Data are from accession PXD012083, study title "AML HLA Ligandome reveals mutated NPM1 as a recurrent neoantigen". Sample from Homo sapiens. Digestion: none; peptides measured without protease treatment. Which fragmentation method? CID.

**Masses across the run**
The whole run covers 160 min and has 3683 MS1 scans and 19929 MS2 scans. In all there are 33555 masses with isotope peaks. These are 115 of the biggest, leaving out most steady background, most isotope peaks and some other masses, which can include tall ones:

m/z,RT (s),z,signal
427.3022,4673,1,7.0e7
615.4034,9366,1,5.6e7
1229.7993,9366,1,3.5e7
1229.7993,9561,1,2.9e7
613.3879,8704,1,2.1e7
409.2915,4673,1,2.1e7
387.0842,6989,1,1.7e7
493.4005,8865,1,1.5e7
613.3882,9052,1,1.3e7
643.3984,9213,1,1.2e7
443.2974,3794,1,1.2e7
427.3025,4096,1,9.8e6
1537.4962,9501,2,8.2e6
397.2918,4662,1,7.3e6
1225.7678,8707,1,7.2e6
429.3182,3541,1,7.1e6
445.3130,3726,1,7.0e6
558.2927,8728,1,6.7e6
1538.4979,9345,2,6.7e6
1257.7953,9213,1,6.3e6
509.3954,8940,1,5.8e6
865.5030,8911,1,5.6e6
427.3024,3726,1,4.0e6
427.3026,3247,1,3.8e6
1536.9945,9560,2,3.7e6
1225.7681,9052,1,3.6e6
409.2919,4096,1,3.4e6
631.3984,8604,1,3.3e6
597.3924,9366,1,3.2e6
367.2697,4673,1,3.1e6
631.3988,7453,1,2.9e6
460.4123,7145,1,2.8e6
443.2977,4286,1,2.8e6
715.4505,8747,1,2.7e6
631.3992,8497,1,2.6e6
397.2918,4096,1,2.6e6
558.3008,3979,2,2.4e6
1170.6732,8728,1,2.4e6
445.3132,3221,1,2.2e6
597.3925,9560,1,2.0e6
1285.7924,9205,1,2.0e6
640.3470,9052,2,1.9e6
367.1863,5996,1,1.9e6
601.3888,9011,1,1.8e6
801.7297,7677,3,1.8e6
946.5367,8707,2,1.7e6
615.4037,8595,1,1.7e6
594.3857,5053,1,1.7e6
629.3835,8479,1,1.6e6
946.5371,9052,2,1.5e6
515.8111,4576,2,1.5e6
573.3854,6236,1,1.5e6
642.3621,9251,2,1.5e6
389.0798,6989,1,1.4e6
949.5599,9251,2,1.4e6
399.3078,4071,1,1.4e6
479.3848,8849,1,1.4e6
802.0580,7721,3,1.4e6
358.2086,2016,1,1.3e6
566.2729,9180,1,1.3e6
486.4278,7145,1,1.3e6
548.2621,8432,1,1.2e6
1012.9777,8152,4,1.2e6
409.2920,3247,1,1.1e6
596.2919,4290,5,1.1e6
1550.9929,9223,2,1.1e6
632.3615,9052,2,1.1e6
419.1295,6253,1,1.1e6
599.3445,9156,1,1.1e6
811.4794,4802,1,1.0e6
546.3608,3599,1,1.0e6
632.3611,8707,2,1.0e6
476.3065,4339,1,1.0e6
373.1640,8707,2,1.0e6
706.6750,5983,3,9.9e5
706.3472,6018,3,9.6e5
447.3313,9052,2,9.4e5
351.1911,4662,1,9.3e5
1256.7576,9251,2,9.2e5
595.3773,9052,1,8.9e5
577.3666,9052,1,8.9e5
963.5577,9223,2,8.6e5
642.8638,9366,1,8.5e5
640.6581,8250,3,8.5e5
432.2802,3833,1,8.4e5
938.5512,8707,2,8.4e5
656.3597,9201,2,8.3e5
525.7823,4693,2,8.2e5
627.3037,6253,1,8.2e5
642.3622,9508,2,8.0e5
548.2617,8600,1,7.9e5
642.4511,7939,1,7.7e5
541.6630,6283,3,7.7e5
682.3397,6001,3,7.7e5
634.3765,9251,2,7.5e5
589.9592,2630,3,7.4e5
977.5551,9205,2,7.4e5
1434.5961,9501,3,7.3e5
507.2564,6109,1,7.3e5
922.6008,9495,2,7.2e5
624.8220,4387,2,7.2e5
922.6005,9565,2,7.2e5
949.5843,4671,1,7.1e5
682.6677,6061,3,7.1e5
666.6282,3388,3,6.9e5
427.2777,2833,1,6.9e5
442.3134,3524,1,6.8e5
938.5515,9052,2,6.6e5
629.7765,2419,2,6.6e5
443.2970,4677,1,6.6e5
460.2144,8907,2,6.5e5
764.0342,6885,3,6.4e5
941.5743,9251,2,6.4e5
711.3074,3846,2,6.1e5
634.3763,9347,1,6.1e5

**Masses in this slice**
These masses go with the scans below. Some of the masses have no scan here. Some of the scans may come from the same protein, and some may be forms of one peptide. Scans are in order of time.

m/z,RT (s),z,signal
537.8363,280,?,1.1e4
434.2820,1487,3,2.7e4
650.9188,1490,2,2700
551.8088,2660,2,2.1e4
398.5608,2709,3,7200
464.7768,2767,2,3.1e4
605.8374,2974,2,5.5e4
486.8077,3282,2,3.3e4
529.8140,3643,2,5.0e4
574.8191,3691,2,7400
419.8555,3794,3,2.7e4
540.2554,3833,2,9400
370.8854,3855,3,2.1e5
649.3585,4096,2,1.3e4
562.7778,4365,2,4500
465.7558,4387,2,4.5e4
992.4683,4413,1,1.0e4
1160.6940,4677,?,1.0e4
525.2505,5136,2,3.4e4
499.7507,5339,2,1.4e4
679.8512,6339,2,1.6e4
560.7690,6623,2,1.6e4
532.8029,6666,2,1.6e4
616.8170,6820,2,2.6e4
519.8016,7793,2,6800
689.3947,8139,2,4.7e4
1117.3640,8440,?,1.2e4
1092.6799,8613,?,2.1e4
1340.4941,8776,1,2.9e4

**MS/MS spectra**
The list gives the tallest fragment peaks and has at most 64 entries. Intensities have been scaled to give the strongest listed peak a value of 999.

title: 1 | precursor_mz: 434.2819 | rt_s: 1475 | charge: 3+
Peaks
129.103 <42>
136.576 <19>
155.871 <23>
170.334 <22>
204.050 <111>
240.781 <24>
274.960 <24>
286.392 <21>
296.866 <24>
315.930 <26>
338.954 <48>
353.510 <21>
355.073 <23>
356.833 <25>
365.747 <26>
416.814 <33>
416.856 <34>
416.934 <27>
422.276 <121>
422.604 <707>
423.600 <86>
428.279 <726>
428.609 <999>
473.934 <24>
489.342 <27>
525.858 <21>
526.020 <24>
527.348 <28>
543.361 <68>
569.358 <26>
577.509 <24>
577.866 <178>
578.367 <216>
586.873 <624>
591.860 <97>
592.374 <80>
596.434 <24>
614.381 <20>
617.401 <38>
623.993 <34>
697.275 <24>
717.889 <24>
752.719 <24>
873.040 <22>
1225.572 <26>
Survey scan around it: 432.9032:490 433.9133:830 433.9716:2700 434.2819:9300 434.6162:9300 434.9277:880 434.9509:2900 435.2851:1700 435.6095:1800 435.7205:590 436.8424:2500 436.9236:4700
Matches:
- KSIKNIQKITK 99%
Fragment ions:
129.103 → y1-H2O
365.747 → y6^2
428.279 → p-H2O^3
428.609 → p-NH3^3
489.342 → y4
527.348 → b9^2
543.361 → y9^2
569.358 → b10-NH3^2
577.866 → b10^2
578.367 → y10-NH3^2
586.873 → y10^2
617.401 → y5

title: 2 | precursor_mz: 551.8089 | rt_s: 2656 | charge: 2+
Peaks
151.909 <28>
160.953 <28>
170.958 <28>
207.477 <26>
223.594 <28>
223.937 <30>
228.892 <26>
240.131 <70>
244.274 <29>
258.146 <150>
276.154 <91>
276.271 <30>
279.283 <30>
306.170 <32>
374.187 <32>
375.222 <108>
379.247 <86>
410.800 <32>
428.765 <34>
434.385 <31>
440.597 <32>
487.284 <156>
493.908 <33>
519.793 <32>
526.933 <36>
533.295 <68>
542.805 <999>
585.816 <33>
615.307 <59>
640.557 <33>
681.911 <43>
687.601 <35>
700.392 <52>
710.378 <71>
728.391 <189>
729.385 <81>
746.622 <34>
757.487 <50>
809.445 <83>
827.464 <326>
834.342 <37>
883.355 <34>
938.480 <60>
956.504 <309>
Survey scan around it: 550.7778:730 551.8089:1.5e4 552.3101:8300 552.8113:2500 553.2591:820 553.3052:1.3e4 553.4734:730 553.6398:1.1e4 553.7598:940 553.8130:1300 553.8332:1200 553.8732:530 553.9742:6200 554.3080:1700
Matches:
- ETDRILVEK 99%
Fragment ions:
258.146 → y2-H2O
276.154 → y2
375.222 → y3
379.247 → y6^2
487.284 → y8^2
542.805 → p-H2O^2
615.307 → b5
700.392 → a6
710.378 → b6-H2O
728.391 → b6
757.487 → y6
809.445 → b7-H2O
827.464 → b7
938.480 → b8-H2O
956.504 → b8

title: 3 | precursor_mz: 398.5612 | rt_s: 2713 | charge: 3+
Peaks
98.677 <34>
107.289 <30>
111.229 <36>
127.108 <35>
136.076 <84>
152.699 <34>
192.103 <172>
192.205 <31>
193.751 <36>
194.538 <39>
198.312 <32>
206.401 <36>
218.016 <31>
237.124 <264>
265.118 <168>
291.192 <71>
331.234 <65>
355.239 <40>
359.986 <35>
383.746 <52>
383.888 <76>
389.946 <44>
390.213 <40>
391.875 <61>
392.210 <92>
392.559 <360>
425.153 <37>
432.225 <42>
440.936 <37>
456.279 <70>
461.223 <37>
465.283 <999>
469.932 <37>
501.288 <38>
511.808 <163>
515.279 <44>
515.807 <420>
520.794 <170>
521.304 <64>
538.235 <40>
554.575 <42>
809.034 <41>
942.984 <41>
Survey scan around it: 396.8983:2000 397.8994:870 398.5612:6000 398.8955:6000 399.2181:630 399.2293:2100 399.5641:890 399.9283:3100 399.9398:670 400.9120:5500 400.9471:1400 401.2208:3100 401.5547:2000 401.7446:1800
Matches:
- YTYGKHILAK 99%
Fragment ions:
136.076 → imm(Y)
237.124 → a2
265.118 → b2
291.192 → y5^2
331.234 → y3
355.239 → y6^2
383.746 → y7^2
392.559 → p-H2O^3
432.225 → b7^2
465.283 → y8^2
515.279 → b9-H2O^2
515.807 → y9^2

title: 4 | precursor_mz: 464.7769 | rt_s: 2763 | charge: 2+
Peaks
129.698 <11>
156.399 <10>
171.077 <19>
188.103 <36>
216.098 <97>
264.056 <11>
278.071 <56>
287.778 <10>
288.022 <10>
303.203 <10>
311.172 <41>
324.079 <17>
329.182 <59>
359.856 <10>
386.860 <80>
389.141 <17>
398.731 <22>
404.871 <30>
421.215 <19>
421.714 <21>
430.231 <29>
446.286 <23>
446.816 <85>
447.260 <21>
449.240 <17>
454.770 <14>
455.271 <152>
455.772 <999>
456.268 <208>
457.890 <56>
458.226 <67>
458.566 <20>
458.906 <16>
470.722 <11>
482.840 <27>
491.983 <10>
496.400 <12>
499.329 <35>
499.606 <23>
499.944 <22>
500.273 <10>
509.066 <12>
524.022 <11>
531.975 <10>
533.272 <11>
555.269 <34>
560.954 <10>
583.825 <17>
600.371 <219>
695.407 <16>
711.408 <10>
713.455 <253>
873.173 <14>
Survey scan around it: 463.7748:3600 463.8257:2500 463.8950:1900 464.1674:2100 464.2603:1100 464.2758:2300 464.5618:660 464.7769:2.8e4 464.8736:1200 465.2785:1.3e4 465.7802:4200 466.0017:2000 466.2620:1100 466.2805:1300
Matches:
- NTITPVVGK 98%
Fragment ions:
188.103 → a2
216.098 → b2
303.203 → y3
311.172 → b3-H2O
329.182 → b3
430.231 → b4
455.772 → p-H2O^2
456.268 → p-NH3^2
499.329 → y5
600.371 → y6
713.455 → y7

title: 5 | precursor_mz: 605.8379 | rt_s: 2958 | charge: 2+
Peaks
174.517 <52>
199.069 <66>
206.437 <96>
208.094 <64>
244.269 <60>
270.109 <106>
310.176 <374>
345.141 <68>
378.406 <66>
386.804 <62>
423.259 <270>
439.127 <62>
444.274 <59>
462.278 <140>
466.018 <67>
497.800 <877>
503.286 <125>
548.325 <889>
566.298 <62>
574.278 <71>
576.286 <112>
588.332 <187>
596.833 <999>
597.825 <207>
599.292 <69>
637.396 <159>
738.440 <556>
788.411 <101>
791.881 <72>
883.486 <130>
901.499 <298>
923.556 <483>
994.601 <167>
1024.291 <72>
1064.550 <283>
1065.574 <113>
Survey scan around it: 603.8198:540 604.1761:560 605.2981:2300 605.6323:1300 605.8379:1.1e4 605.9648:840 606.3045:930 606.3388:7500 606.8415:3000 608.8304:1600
Matches:
- DTAGKTTILYK 99%
Fragment ions:
199.069 → b2-H2O
270.109 → b3-H2O
310.176 → y2
345.141 → b4
423.259 → y3
462.278 → y8^2
497.800 → y9^2
548.325 → y10^2
574.278 → b6
596.833 → p-H2O^2
637.396 → y5
738.440 → y6
788.411 → b8
883.486 → b9-H2O
901.499 → b9
923.556 → y8
994.601 → y9
1064.550 → b10

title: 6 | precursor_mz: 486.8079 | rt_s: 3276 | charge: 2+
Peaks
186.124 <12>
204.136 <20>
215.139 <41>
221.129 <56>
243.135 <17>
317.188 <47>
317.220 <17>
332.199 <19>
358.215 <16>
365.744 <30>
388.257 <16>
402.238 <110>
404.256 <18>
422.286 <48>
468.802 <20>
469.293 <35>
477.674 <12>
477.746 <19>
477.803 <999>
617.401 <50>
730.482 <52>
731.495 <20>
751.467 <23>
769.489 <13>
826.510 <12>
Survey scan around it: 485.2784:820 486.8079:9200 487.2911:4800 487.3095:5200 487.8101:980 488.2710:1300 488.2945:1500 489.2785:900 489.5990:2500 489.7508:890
Matches:
- ELLKTAIGK 99%
Fragment ions:
186.124 → y2-H2O
204.136 → y2
215.139 → a2
243.135 → b2
317.220 → y3
365.744 → y7^2
388.257 → y4
422.286 → y8^2
477.803 → p-H2O^2
617.401 → y6
730.482 → y7
751.467 → b7-H2O
769.489 → b7
826.510 → b8

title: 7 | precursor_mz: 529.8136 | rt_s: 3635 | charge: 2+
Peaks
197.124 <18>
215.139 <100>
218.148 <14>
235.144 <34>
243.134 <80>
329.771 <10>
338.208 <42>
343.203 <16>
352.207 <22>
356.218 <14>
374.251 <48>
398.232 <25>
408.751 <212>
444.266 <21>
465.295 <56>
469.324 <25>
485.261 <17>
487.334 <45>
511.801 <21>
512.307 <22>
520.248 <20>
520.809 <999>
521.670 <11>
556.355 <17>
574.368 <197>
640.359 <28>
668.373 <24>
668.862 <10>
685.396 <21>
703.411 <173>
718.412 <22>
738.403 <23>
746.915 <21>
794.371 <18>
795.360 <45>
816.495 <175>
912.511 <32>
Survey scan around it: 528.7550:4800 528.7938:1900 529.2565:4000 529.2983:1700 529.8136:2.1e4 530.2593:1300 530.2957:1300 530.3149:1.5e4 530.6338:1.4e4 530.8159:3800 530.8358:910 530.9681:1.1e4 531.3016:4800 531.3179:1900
Matches:
- EILESIRAK 99%
Fragment ions:
215.139 → a2
218.148 → y2
243.134 → b2
338.208 → b3-H2O
343.203 → y6-H2O^2
352.207 → y6^2
356.218 → b3
374.251 → y3
408.751 → y7^2
465.295 → y8^2
469.324 → y4-H2O
485.261 → b4
487.334 → y4
520.809 → p-H2O^2
556.355 → y5-H2O
574.368 → y5
685.396 → y6-H2O
703.411 → y6
816.495 → y7
912.511 → b8

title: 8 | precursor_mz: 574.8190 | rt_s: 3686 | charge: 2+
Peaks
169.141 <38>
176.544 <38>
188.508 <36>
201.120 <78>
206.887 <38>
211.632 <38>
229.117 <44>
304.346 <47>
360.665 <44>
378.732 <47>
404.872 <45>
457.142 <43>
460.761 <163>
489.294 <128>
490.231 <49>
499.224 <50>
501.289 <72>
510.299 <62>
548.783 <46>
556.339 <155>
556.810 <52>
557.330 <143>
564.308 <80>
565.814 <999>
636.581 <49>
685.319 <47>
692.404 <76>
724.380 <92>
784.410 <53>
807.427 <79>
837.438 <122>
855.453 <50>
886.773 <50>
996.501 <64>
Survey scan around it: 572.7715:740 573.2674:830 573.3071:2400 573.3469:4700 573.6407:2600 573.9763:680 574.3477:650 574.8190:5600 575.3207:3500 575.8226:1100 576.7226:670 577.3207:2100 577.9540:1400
Matches:
- EVLDKAQAKF 99%
Fragment ions:
201.120 → a2
229.117 → b2
460.761 → y8^2
501.289 → y9-H2O^2
510.299 → y9^2
564.308 → y5
565.814 → p-H2O^2
692.404 → y6
784.410 → b7
807.427 → y7
837.438 → b8-H2O
855.453 → b8

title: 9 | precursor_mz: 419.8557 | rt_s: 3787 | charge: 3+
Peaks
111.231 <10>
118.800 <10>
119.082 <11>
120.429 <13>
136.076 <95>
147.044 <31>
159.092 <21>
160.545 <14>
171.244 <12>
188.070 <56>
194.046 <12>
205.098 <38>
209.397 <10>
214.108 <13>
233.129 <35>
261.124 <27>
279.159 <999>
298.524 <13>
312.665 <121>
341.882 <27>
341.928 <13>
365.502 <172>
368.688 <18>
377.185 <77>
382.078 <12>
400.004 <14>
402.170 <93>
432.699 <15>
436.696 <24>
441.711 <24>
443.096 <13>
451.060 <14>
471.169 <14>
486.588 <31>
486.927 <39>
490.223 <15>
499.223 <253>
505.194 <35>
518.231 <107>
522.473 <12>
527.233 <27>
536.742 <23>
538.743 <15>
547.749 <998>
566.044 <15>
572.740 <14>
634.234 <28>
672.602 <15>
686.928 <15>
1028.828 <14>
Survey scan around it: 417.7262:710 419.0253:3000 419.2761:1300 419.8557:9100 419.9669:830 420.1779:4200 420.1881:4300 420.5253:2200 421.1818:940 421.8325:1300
Matches:
- YPDEEGPKHW 99%
Fragment ions:
136.076 → imm(Y)
159.092 → imm(W)
205.098 → y1
233.129 → a2
261.124 → b2
312.665 → y5^2
365.502 → y9^3
377.185 → y6^2
432.699 → y7-H2O^2
441.711 → y7^2
490.223 → y8-H2O^2
499.223 → y8^2
505.194 → b4
518.231 → b9-H2O^2
527.233 → b9^2
538.743 → y9-H2O^2
547.749 → y9^2
634.234 → b5

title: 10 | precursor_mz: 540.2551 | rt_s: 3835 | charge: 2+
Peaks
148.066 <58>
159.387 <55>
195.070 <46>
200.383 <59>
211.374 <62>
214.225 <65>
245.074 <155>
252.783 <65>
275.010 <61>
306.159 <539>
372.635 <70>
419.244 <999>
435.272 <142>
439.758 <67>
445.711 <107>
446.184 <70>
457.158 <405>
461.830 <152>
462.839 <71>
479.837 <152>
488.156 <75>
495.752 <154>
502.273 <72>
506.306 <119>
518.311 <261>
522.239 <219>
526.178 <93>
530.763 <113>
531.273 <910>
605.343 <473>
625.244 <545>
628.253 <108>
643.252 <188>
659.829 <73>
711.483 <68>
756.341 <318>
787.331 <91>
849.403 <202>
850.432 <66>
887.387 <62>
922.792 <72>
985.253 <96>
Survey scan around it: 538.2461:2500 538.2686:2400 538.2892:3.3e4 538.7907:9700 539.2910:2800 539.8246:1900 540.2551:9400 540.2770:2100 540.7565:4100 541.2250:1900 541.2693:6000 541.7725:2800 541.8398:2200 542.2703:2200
Matches:
- ETDESVLMR 99%
Fragment ions:
245.074 → internal-DE
306.159 → y2
419.244 → y3
457.158 → b4-H2O
518.311 → y4
605.343 → y5
643.252 → b6-H2O
756.341 → b7-H2O
887.387 → b8-H2O

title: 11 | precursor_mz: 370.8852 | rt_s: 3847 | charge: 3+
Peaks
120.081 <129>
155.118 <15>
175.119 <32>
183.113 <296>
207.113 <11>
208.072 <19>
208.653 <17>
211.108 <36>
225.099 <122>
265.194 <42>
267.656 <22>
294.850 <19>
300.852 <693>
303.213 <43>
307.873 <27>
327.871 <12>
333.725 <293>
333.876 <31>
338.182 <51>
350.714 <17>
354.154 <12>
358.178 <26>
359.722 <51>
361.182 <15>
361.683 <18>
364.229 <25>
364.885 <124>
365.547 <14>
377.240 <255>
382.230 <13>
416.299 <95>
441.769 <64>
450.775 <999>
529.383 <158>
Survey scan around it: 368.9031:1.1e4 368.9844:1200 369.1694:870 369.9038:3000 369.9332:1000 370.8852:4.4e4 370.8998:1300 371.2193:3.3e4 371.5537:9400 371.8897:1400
Matches:
- [Gln->pyro-Glu]-QVFSHLKRL 99%
Fragment ions:
120.081 → imm(F)
183.113 → a2
208.653 → y3^2
211.108 → b2
225.099 → internal-SH
265.194 → y4^2
300.852 → y7^3
333.725 → y5^2
333.876 → y8^3
338.182 → internal-SHL
358.178 → b3
364.885 → p-H2O^3
377.240 → y6^2
416.299 → y3
441.769 → y7-H2O^2
450.775 → y7^2
529.383 → y4

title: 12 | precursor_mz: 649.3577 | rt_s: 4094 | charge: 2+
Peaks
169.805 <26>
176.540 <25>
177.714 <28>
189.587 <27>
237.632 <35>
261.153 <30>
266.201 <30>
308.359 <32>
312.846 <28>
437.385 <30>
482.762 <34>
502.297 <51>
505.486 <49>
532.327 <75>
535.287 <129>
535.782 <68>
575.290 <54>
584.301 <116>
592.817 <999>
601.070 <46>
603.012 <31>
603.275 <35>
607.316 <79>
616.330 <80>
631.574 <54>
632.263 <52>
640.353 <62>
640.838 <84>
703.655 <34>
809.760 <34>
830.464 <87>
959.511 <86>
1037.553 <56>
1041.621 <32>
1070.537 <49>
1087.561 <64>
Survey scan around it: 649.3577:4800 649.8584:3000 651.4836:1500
Matches:
- IPQETLNQINK 99%
Fragment ions:
261.153 → y2
502.297 → y4
535.287 → y9-H2O^2
535.782 → y9-NH3^2
584.301 → y10-NH3^2
592.817 → y10^2
616.330 → y5
640.353 → p-H2O^2
640.838 → p-NH3^2
830.464 → y7
959.511 → y8
1037.553 → b9
1070.537 → y9-NH3
1087.561 → y9

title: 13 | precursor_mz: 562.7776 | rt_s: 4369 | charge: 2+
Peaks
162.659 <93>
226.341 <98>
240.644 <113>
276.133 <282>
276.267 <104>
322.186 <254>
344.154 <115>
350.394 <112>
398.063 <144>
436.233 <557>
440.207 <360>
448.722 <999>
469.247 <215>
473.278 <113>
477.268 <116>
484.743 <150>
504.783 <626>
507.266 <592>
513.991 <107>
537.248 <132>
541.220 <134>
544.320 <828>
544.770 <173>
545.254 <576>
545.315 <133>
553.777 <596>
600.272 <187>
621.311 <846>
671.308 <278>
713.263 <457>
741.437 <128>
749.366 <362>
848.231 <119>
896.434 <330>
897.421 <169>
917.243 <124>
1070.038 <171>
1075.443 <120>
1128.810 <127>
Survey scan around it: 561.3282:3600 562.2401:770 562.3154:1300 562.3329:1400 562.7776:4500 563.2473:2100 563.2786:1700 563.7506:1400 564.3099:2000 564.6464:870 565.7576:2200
Matches:
- EVFQNANFR 99%
Fragment ions:
276.133 → internal-FQ
322.186 → y2
436.233 → y3
440.207 → y7-NH3^2
448.722 → y7^2
507.266 → y4
553.777 → p-H2O^2
600.272 → b5-H2O
621.311 → y5
671.308 → b6-H2O
749.366 → y6
896.434 → y7

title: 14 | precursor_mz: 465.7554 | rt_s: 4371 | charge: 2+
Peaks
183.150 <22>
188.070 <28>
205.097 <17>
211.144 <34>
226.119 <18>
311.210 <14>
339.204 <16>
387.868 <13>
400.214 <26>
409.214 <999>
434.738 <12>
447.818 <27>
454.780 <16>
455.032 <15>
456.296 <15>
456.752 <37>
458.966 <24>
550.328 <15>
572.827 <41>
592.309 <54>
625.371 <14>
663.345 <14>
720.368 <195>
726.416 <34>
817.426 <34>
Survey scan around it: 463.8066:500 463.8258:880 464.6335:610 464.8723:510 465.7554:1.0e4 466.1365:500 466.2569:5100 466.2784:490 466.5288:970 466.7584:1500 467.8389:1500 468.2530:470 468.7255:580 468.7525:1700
Matches:
- LPGAGKTTW 99%
Fragment ions:
183.150 → a2
205.097 → y1
211.144 → b2
226.119 → internal-PGA
311.210 → a4
339.204 → b4
400.214 → y8-H2O^2
409.214 → y8^2
456.752 → p-H2O^2
592.309 → y5
625.371 → b7
663.345 → y6
720.368 → y7
726.416 → b8
817.426 → y8

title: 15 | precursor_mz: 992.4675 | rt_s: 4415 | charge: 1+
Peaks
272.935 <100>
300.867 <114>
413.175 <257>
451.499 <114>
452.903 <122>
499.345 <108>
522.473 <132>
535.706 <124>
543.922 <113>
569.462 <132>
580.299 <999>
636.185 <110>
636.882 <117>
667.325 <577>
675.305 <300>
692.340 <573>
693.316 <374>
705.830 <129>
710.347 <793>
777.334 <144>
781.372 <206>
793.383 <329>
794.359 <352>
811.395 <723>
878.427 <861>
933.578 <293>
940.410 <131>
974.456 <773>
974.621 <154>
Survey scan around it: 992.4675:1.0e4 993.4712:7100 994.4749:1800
Matches:
- NPNSPSITY 99%
Fragment ions:
413.175 → b4
580.299 → y5
667.325 → y6
692.340 → b7-H2O
693.316 → b7-NH3
710.347 → b7
781.372 → y7
793.383 → b8-H2O
811.395 → b8
878.427 → y8
974.456 → p-H2O

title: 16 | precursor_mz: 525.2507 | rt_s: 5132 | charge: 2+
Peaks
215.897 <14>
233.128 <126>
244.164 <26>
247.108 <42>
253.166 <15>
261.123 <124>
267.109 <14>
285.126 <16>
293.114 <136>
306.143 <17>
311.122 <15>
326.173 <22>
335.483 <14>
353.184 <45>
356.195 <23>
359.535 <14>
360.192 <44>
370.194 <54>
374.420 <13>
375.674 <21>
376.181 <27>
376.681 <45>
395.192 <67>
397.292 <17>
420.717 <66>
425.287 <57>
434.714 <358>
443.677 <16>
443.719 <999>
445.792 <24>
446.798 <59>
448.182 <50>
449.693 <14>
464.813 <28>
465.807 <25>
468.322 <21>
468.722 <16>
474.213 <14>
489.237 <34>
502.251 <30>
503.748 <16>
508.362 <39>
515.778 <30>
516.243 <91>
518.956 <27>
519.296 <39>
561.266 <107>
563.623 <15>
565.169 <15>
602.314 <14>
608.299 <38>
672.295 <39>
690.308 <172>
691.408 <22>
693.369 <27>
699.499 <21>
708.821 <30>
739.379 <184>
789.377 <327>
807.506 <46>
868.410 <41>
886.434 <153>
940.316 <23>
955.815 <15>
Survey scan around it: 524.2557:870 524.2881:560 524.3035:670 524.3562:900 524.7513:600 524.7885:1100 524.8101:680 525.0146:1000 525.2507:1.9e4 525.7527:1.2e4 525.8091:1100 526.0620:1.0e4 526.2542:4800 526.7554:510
Matches:
- YPVEIHEY 99%
Fragment ions:
233.128 → a2
261.123 → b2
267.109 → internal-HE
293.114 → y2-H2O
311.122 → y2
326.173 → internal-PVE
360.192 → b3
370.194 → b6^2
395.192 → y6^2
434.714 → b7^2
443.719 → y7^2
448.182 → y3
489.237 → b4
516.243 → p-H2O^2
561.266 → y4
602.314 → b5
672.295 → y5-H2O
690.308 → y5
739.379 → b6
789.377 → y6
868.410 → b7
886.434 → y7

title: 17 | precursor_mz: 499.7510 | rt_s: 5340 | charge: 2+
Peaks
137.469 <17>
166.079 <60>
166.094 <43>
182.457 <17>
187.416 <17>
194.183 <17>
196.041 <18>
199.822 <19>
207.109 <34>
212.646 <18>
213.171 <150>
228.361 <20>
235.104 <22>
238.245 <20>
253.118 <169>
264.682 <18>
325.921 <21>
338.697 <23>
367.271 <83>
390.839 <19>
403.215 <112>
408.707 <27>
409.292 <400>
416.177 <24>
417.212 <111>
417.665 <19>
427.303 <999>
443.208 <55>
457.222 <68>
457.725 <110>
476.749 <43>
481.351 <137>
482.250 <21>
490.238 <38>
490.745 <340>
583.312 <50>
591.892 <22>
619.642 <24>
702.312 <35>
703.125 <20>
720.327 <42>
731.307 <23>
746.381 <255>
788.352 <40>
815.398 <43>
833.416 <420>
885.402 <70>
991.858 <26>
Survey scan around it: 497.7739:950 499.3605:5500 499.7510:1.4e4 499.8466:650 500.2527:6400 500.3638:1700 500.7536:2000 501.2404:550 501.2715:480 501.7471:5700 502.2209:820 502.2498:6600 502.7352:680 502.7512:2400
Matches:
- LPRTDYSF 85%
Fragment ions:
235.104 → y2-H2O
253.118 → y2
416.177 → y3
417.212 → b7^2
443.208 → y7^2
490.745 → p-H2O^2
583.312 → b5
720.327 → internal-PRTDYS
746.381 → b6
788.352 → y6
815.398 → b7-H2O
833.416 → b7
885.402 → y7

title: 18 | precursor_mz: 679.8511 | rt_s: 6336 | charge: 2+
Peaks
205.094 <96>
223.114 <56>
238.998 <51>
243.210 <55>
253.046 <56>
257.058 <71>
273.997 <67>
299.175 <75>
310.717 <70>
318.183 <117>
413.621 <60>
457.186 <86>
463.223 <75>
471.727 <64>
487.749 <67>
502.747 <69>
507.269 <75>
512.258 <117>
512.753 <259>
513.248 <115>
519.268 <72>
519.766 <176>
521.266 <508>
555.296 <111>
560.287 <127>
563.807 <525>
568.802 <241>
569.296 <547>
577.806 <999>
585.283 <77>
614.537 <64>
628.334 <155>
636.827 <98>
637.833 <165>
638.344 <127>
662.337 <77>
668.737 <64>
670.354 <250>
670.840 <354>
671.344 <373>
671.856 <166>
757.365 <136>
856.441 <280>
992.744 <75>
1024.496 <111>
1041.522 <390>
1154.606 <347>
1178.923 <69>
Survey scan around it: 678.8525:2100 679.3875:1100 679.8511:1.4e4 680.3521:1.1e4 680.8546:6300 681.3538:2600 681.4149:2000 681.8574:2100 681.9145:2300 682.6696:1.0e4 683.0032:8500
Matches:
- TPEEKTAVNALW 99%
Fragment ions:
205.094 → y1
318.183 → y2
457.186 → b4
507.269 → y9-H2O^2
512.258 → b10-H2O^2
512.753 → b10-NH3^2
521.266 → b10^2
568.802 → b11-H2O^2
569.296 → b11-NH3^2
577.806 → b11^2
585.283 → b5
670.840 → p-H2O^2
671.344 → p-NH3^2
757.365 → b7
856.441 → b8
1024.496 → b10-NH3
1041.522 → b10
1154.606 → b11

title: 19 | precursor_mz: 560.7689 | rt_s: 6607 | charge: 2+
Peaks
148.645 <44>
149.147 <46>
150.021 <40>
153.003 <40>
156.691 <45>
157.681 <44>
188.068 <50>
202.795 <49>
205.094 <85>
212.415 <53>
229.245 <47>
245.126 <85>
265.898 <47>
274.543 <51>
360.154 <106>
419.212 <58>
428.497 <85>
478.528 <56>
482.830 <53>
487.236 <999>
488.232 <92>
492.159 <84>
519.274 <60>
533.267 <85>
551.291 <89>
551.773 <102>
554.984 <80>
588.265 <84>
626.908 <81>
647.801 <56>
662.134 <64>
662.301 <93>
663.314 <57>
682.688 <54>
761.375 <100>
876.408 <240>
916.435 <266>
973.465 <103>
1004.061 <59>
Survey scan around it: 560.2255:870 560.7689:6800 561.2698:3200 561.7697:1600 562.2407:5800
Matches:
- FPDVEKAEW 99%
Fragment ions:
205.094 → y1
245.126 → b2
360.154 → b3
487.236 → y8^2
533.267 → y4
551.773 → p-H2O^2
588.265 → b5
662.301 → y5
761.375 → y6
876.408 → y7
916.435 → b8
973.465 → y8

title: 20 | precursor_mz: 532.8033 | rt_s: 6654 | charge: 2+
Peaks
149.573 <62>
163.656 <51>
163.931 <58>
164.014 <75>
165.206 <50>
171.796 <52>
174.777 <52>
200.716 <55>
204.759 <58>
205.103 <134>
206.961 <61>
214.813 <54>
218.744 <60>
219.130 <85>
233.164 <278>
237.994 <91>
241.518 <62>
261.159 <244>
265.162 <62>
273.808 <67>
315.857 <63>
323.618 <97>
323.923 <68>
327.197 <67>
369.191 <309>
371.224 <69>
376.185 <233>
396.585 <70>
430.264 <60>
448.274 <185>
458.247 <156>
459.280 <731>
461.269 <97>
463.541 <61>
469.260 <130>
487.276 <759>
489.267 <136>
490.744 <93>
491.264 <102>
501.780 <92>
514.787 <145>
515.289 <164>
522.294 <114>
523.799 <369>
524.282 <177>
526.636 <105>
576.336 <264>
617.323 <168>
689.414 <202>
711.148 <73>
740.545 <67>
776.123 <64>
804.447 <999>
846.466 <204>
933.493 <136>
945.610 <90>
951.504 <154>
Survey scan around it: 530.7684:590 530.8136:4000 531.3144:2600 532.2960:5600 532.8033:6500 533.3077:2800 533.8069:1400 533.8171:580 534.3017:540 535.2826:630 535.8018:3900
Matches:
- IFDLQKTSL 99%
Fragment ions:
219.130 → y2
233.164 → a2
261.159 → b2
376.185 → b3
430.264 → y4-H2O
448.274 → y4
458.247 → b8-H2O^2
461.269 → a4
489.267 → b4
523.799 → p-H2O^2
524.282 → p-NH3^2
576.336 → y5
617.323 → b5
689.414 → y6
804.447 → y7
846.466 → b7
933.493 → b8
951.504 → y8

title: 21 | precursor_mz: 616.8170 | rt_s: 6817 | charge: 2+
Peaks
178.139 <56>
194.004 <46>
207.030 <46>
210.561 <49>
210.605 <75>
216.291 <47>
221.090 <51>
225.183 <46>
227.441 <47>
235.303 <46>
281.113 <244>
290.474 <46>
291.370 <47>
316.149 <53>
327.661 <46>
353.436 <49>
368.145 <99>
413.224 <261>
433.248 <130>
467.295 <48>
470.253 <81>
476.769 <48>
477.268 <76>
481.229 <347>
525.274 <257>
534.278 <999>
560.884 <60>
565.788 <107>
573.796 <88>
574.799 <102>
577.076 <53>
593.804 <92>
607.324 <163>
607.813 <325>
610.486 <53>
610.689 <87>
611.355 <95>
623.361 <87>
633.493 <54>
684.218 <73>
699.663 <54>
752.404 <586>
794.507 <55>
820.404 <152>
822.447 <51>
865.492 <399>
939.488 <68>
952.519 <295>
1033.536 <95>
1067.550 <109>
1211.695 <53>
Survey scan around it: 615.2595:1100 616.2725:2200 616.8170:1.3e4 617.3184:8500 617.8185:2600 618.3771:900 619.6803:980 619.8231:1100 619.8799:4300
Matches:
- GAAGRPLELSDF 99%
Fragment ions:
281.113 → y2
316.149 → internal-LSD
368.145 → y3
413.224 → b5
433.248 → b9^2
476.769 → b10^2
481.229 → y4
525.274 → b11-H2O^2
534.278 → b11^2
607.813 → p-H2O^2
623.361 → b7
752.404 → b8
820.404 → y7
865.492 → b9
952.519 → b10
1033.536 → y9
1067.550 → b11

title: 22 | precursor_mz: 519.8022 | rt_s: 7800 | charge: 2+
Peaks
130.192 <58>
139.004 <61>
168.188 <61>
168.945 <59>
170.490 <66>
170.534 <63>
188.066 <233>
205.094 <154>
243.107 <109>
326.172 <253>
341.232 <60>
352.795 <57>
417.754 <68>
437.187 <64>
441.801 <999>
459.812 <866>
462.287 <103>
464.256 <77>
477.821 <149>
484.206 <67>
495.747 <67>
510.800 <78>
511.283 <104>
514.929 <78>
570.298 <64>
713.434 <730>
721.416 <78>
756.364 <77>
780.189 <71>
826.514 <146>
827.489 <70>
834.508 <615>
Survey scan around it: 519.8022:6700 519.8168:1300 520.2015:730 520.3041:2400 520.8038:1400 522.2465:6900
Matches:
- DPLGKPLLW 99%
Fragment ions:
205.094 → y1
326.172 → b3
417.754 → b8^2
462.287 → y8^2
510.800 → p-H2O^2
511.283 → b5
713.434 → y6
721.416 → b7
826.514 → y7
834.508 → b8

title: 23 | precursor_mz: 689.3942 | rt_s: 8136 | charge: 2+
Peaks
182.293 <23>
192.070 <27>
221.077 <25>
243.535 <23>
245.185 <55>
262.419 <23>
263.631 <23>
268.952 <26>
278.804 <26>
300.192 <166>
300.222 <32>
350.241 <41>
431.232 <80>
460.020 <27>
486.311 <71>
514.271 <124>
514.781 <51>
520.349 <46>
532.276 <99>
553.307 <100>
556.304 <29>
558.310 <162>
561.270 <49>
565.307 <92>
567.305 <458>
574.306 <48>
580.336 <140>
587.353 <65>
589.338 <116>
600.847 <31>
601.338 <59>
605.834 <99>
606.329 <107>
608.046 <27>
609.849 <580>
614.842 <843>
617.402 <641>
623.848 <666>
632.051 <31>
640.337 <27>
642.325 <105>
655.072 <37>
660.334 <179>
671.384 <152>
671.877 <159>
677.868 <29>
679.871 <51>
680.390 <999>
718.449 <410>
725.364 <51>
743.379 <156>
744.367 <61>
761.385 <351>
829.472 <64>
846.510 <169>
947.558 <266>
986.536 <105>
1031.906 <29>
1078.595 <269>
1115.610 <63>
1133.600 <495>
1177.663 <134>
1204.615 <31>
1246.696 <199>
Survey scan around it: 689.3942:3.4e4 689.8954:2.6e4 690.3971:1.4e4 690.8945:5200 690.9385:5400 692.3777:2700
Matches:
- LSVMAAFAGTAILL 80%
Fragment ions:
245.185 → y2
300.192 → b3
431.232 → b4
680.390 → p-H2O^2
947.558 → y10
1078.595 → y11
1133.600 → b12
1177.663 → y12
1246.696 → b13

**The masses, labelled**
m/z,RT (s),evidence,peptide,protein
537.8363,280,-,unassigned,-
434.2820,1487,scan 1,KSIKNIQKITK,ATP5F1C
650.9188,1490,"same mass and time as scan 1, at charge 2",KSIKNIQKITK,ATP5F1C
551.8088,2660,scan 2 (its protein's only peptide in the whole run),ETDRILVEK,EMC4 (rests on one peptide)
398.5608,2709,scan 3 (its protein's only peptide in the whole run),YTYGKHILAK,PUM1 (or a close relative) (rests on one peptide)
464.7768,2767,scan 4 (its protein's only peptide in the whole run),NTITPVVGK,CHD8 (rests on one peptide)
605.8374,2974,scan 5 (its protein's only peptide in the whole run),DTAGKTTILYK,ARL17A (rests on one peptide)
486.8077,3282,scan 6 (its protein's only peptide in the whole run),ELLKTAIGK,ENO1 (rests on one peptide)
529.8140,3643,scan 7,EILESIRAK,BPTF
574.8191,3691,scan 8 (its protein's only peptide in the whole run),EVLDKAQAKF,TRIM8 (rests on one peptide)
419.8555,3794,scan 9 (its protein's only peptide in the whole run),YPDEEGPKHW,COLGALT1 (or a close relative) (rests on one peptide)
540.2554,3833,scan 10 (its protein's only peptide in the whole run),ETDESVLMR,SLBP (rests on one peptide)
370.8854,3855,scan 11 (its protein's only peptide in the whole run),[Gln->pyro-Glu]-QVFSHLKRL,TSEN54 (rests on one peptide)
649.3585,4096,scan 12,IPQETLNQINK,SSR1
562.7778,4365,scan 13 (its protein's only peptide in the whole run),EVFQNANFR,RPA1 (rests on one peptide)
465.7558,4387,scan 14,LPGAGKTTW,HNRNPU
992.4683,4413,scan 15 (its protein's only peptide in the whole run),NPNSPSITY,ERH (rests on one peptide)
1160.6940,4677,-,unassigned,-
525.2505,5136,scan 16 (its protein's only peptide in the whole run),YPVEIHEY,C1D (rests on one peptide)
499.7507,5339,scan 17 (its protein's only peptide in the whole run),LPRTDYSF,HLA-DPA1 (rests on one peptide)
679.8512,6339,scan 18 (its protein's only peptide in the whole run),TPEEKTAVNALW,HBD (or a close relative) (rests on one peptide)
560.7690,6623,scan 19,FPDVEKAEW,ESYT1
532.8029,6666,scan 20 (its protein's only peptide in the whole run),IFDLQKTSL,MCTP2 (rests on one peptide)
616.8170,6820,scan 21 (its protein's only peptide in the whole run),GAAGRPLELSDF,TMPO (rests on one peptide)
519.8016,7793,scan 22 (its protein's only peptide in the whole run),DPLGKPLLW,HHEX (rests on one peptide)
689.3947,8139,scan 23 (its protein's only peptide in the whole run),LSVMAAFAGTAILL (uncertain),"MS4A15, if the peptide is right (rests on one peptide)"
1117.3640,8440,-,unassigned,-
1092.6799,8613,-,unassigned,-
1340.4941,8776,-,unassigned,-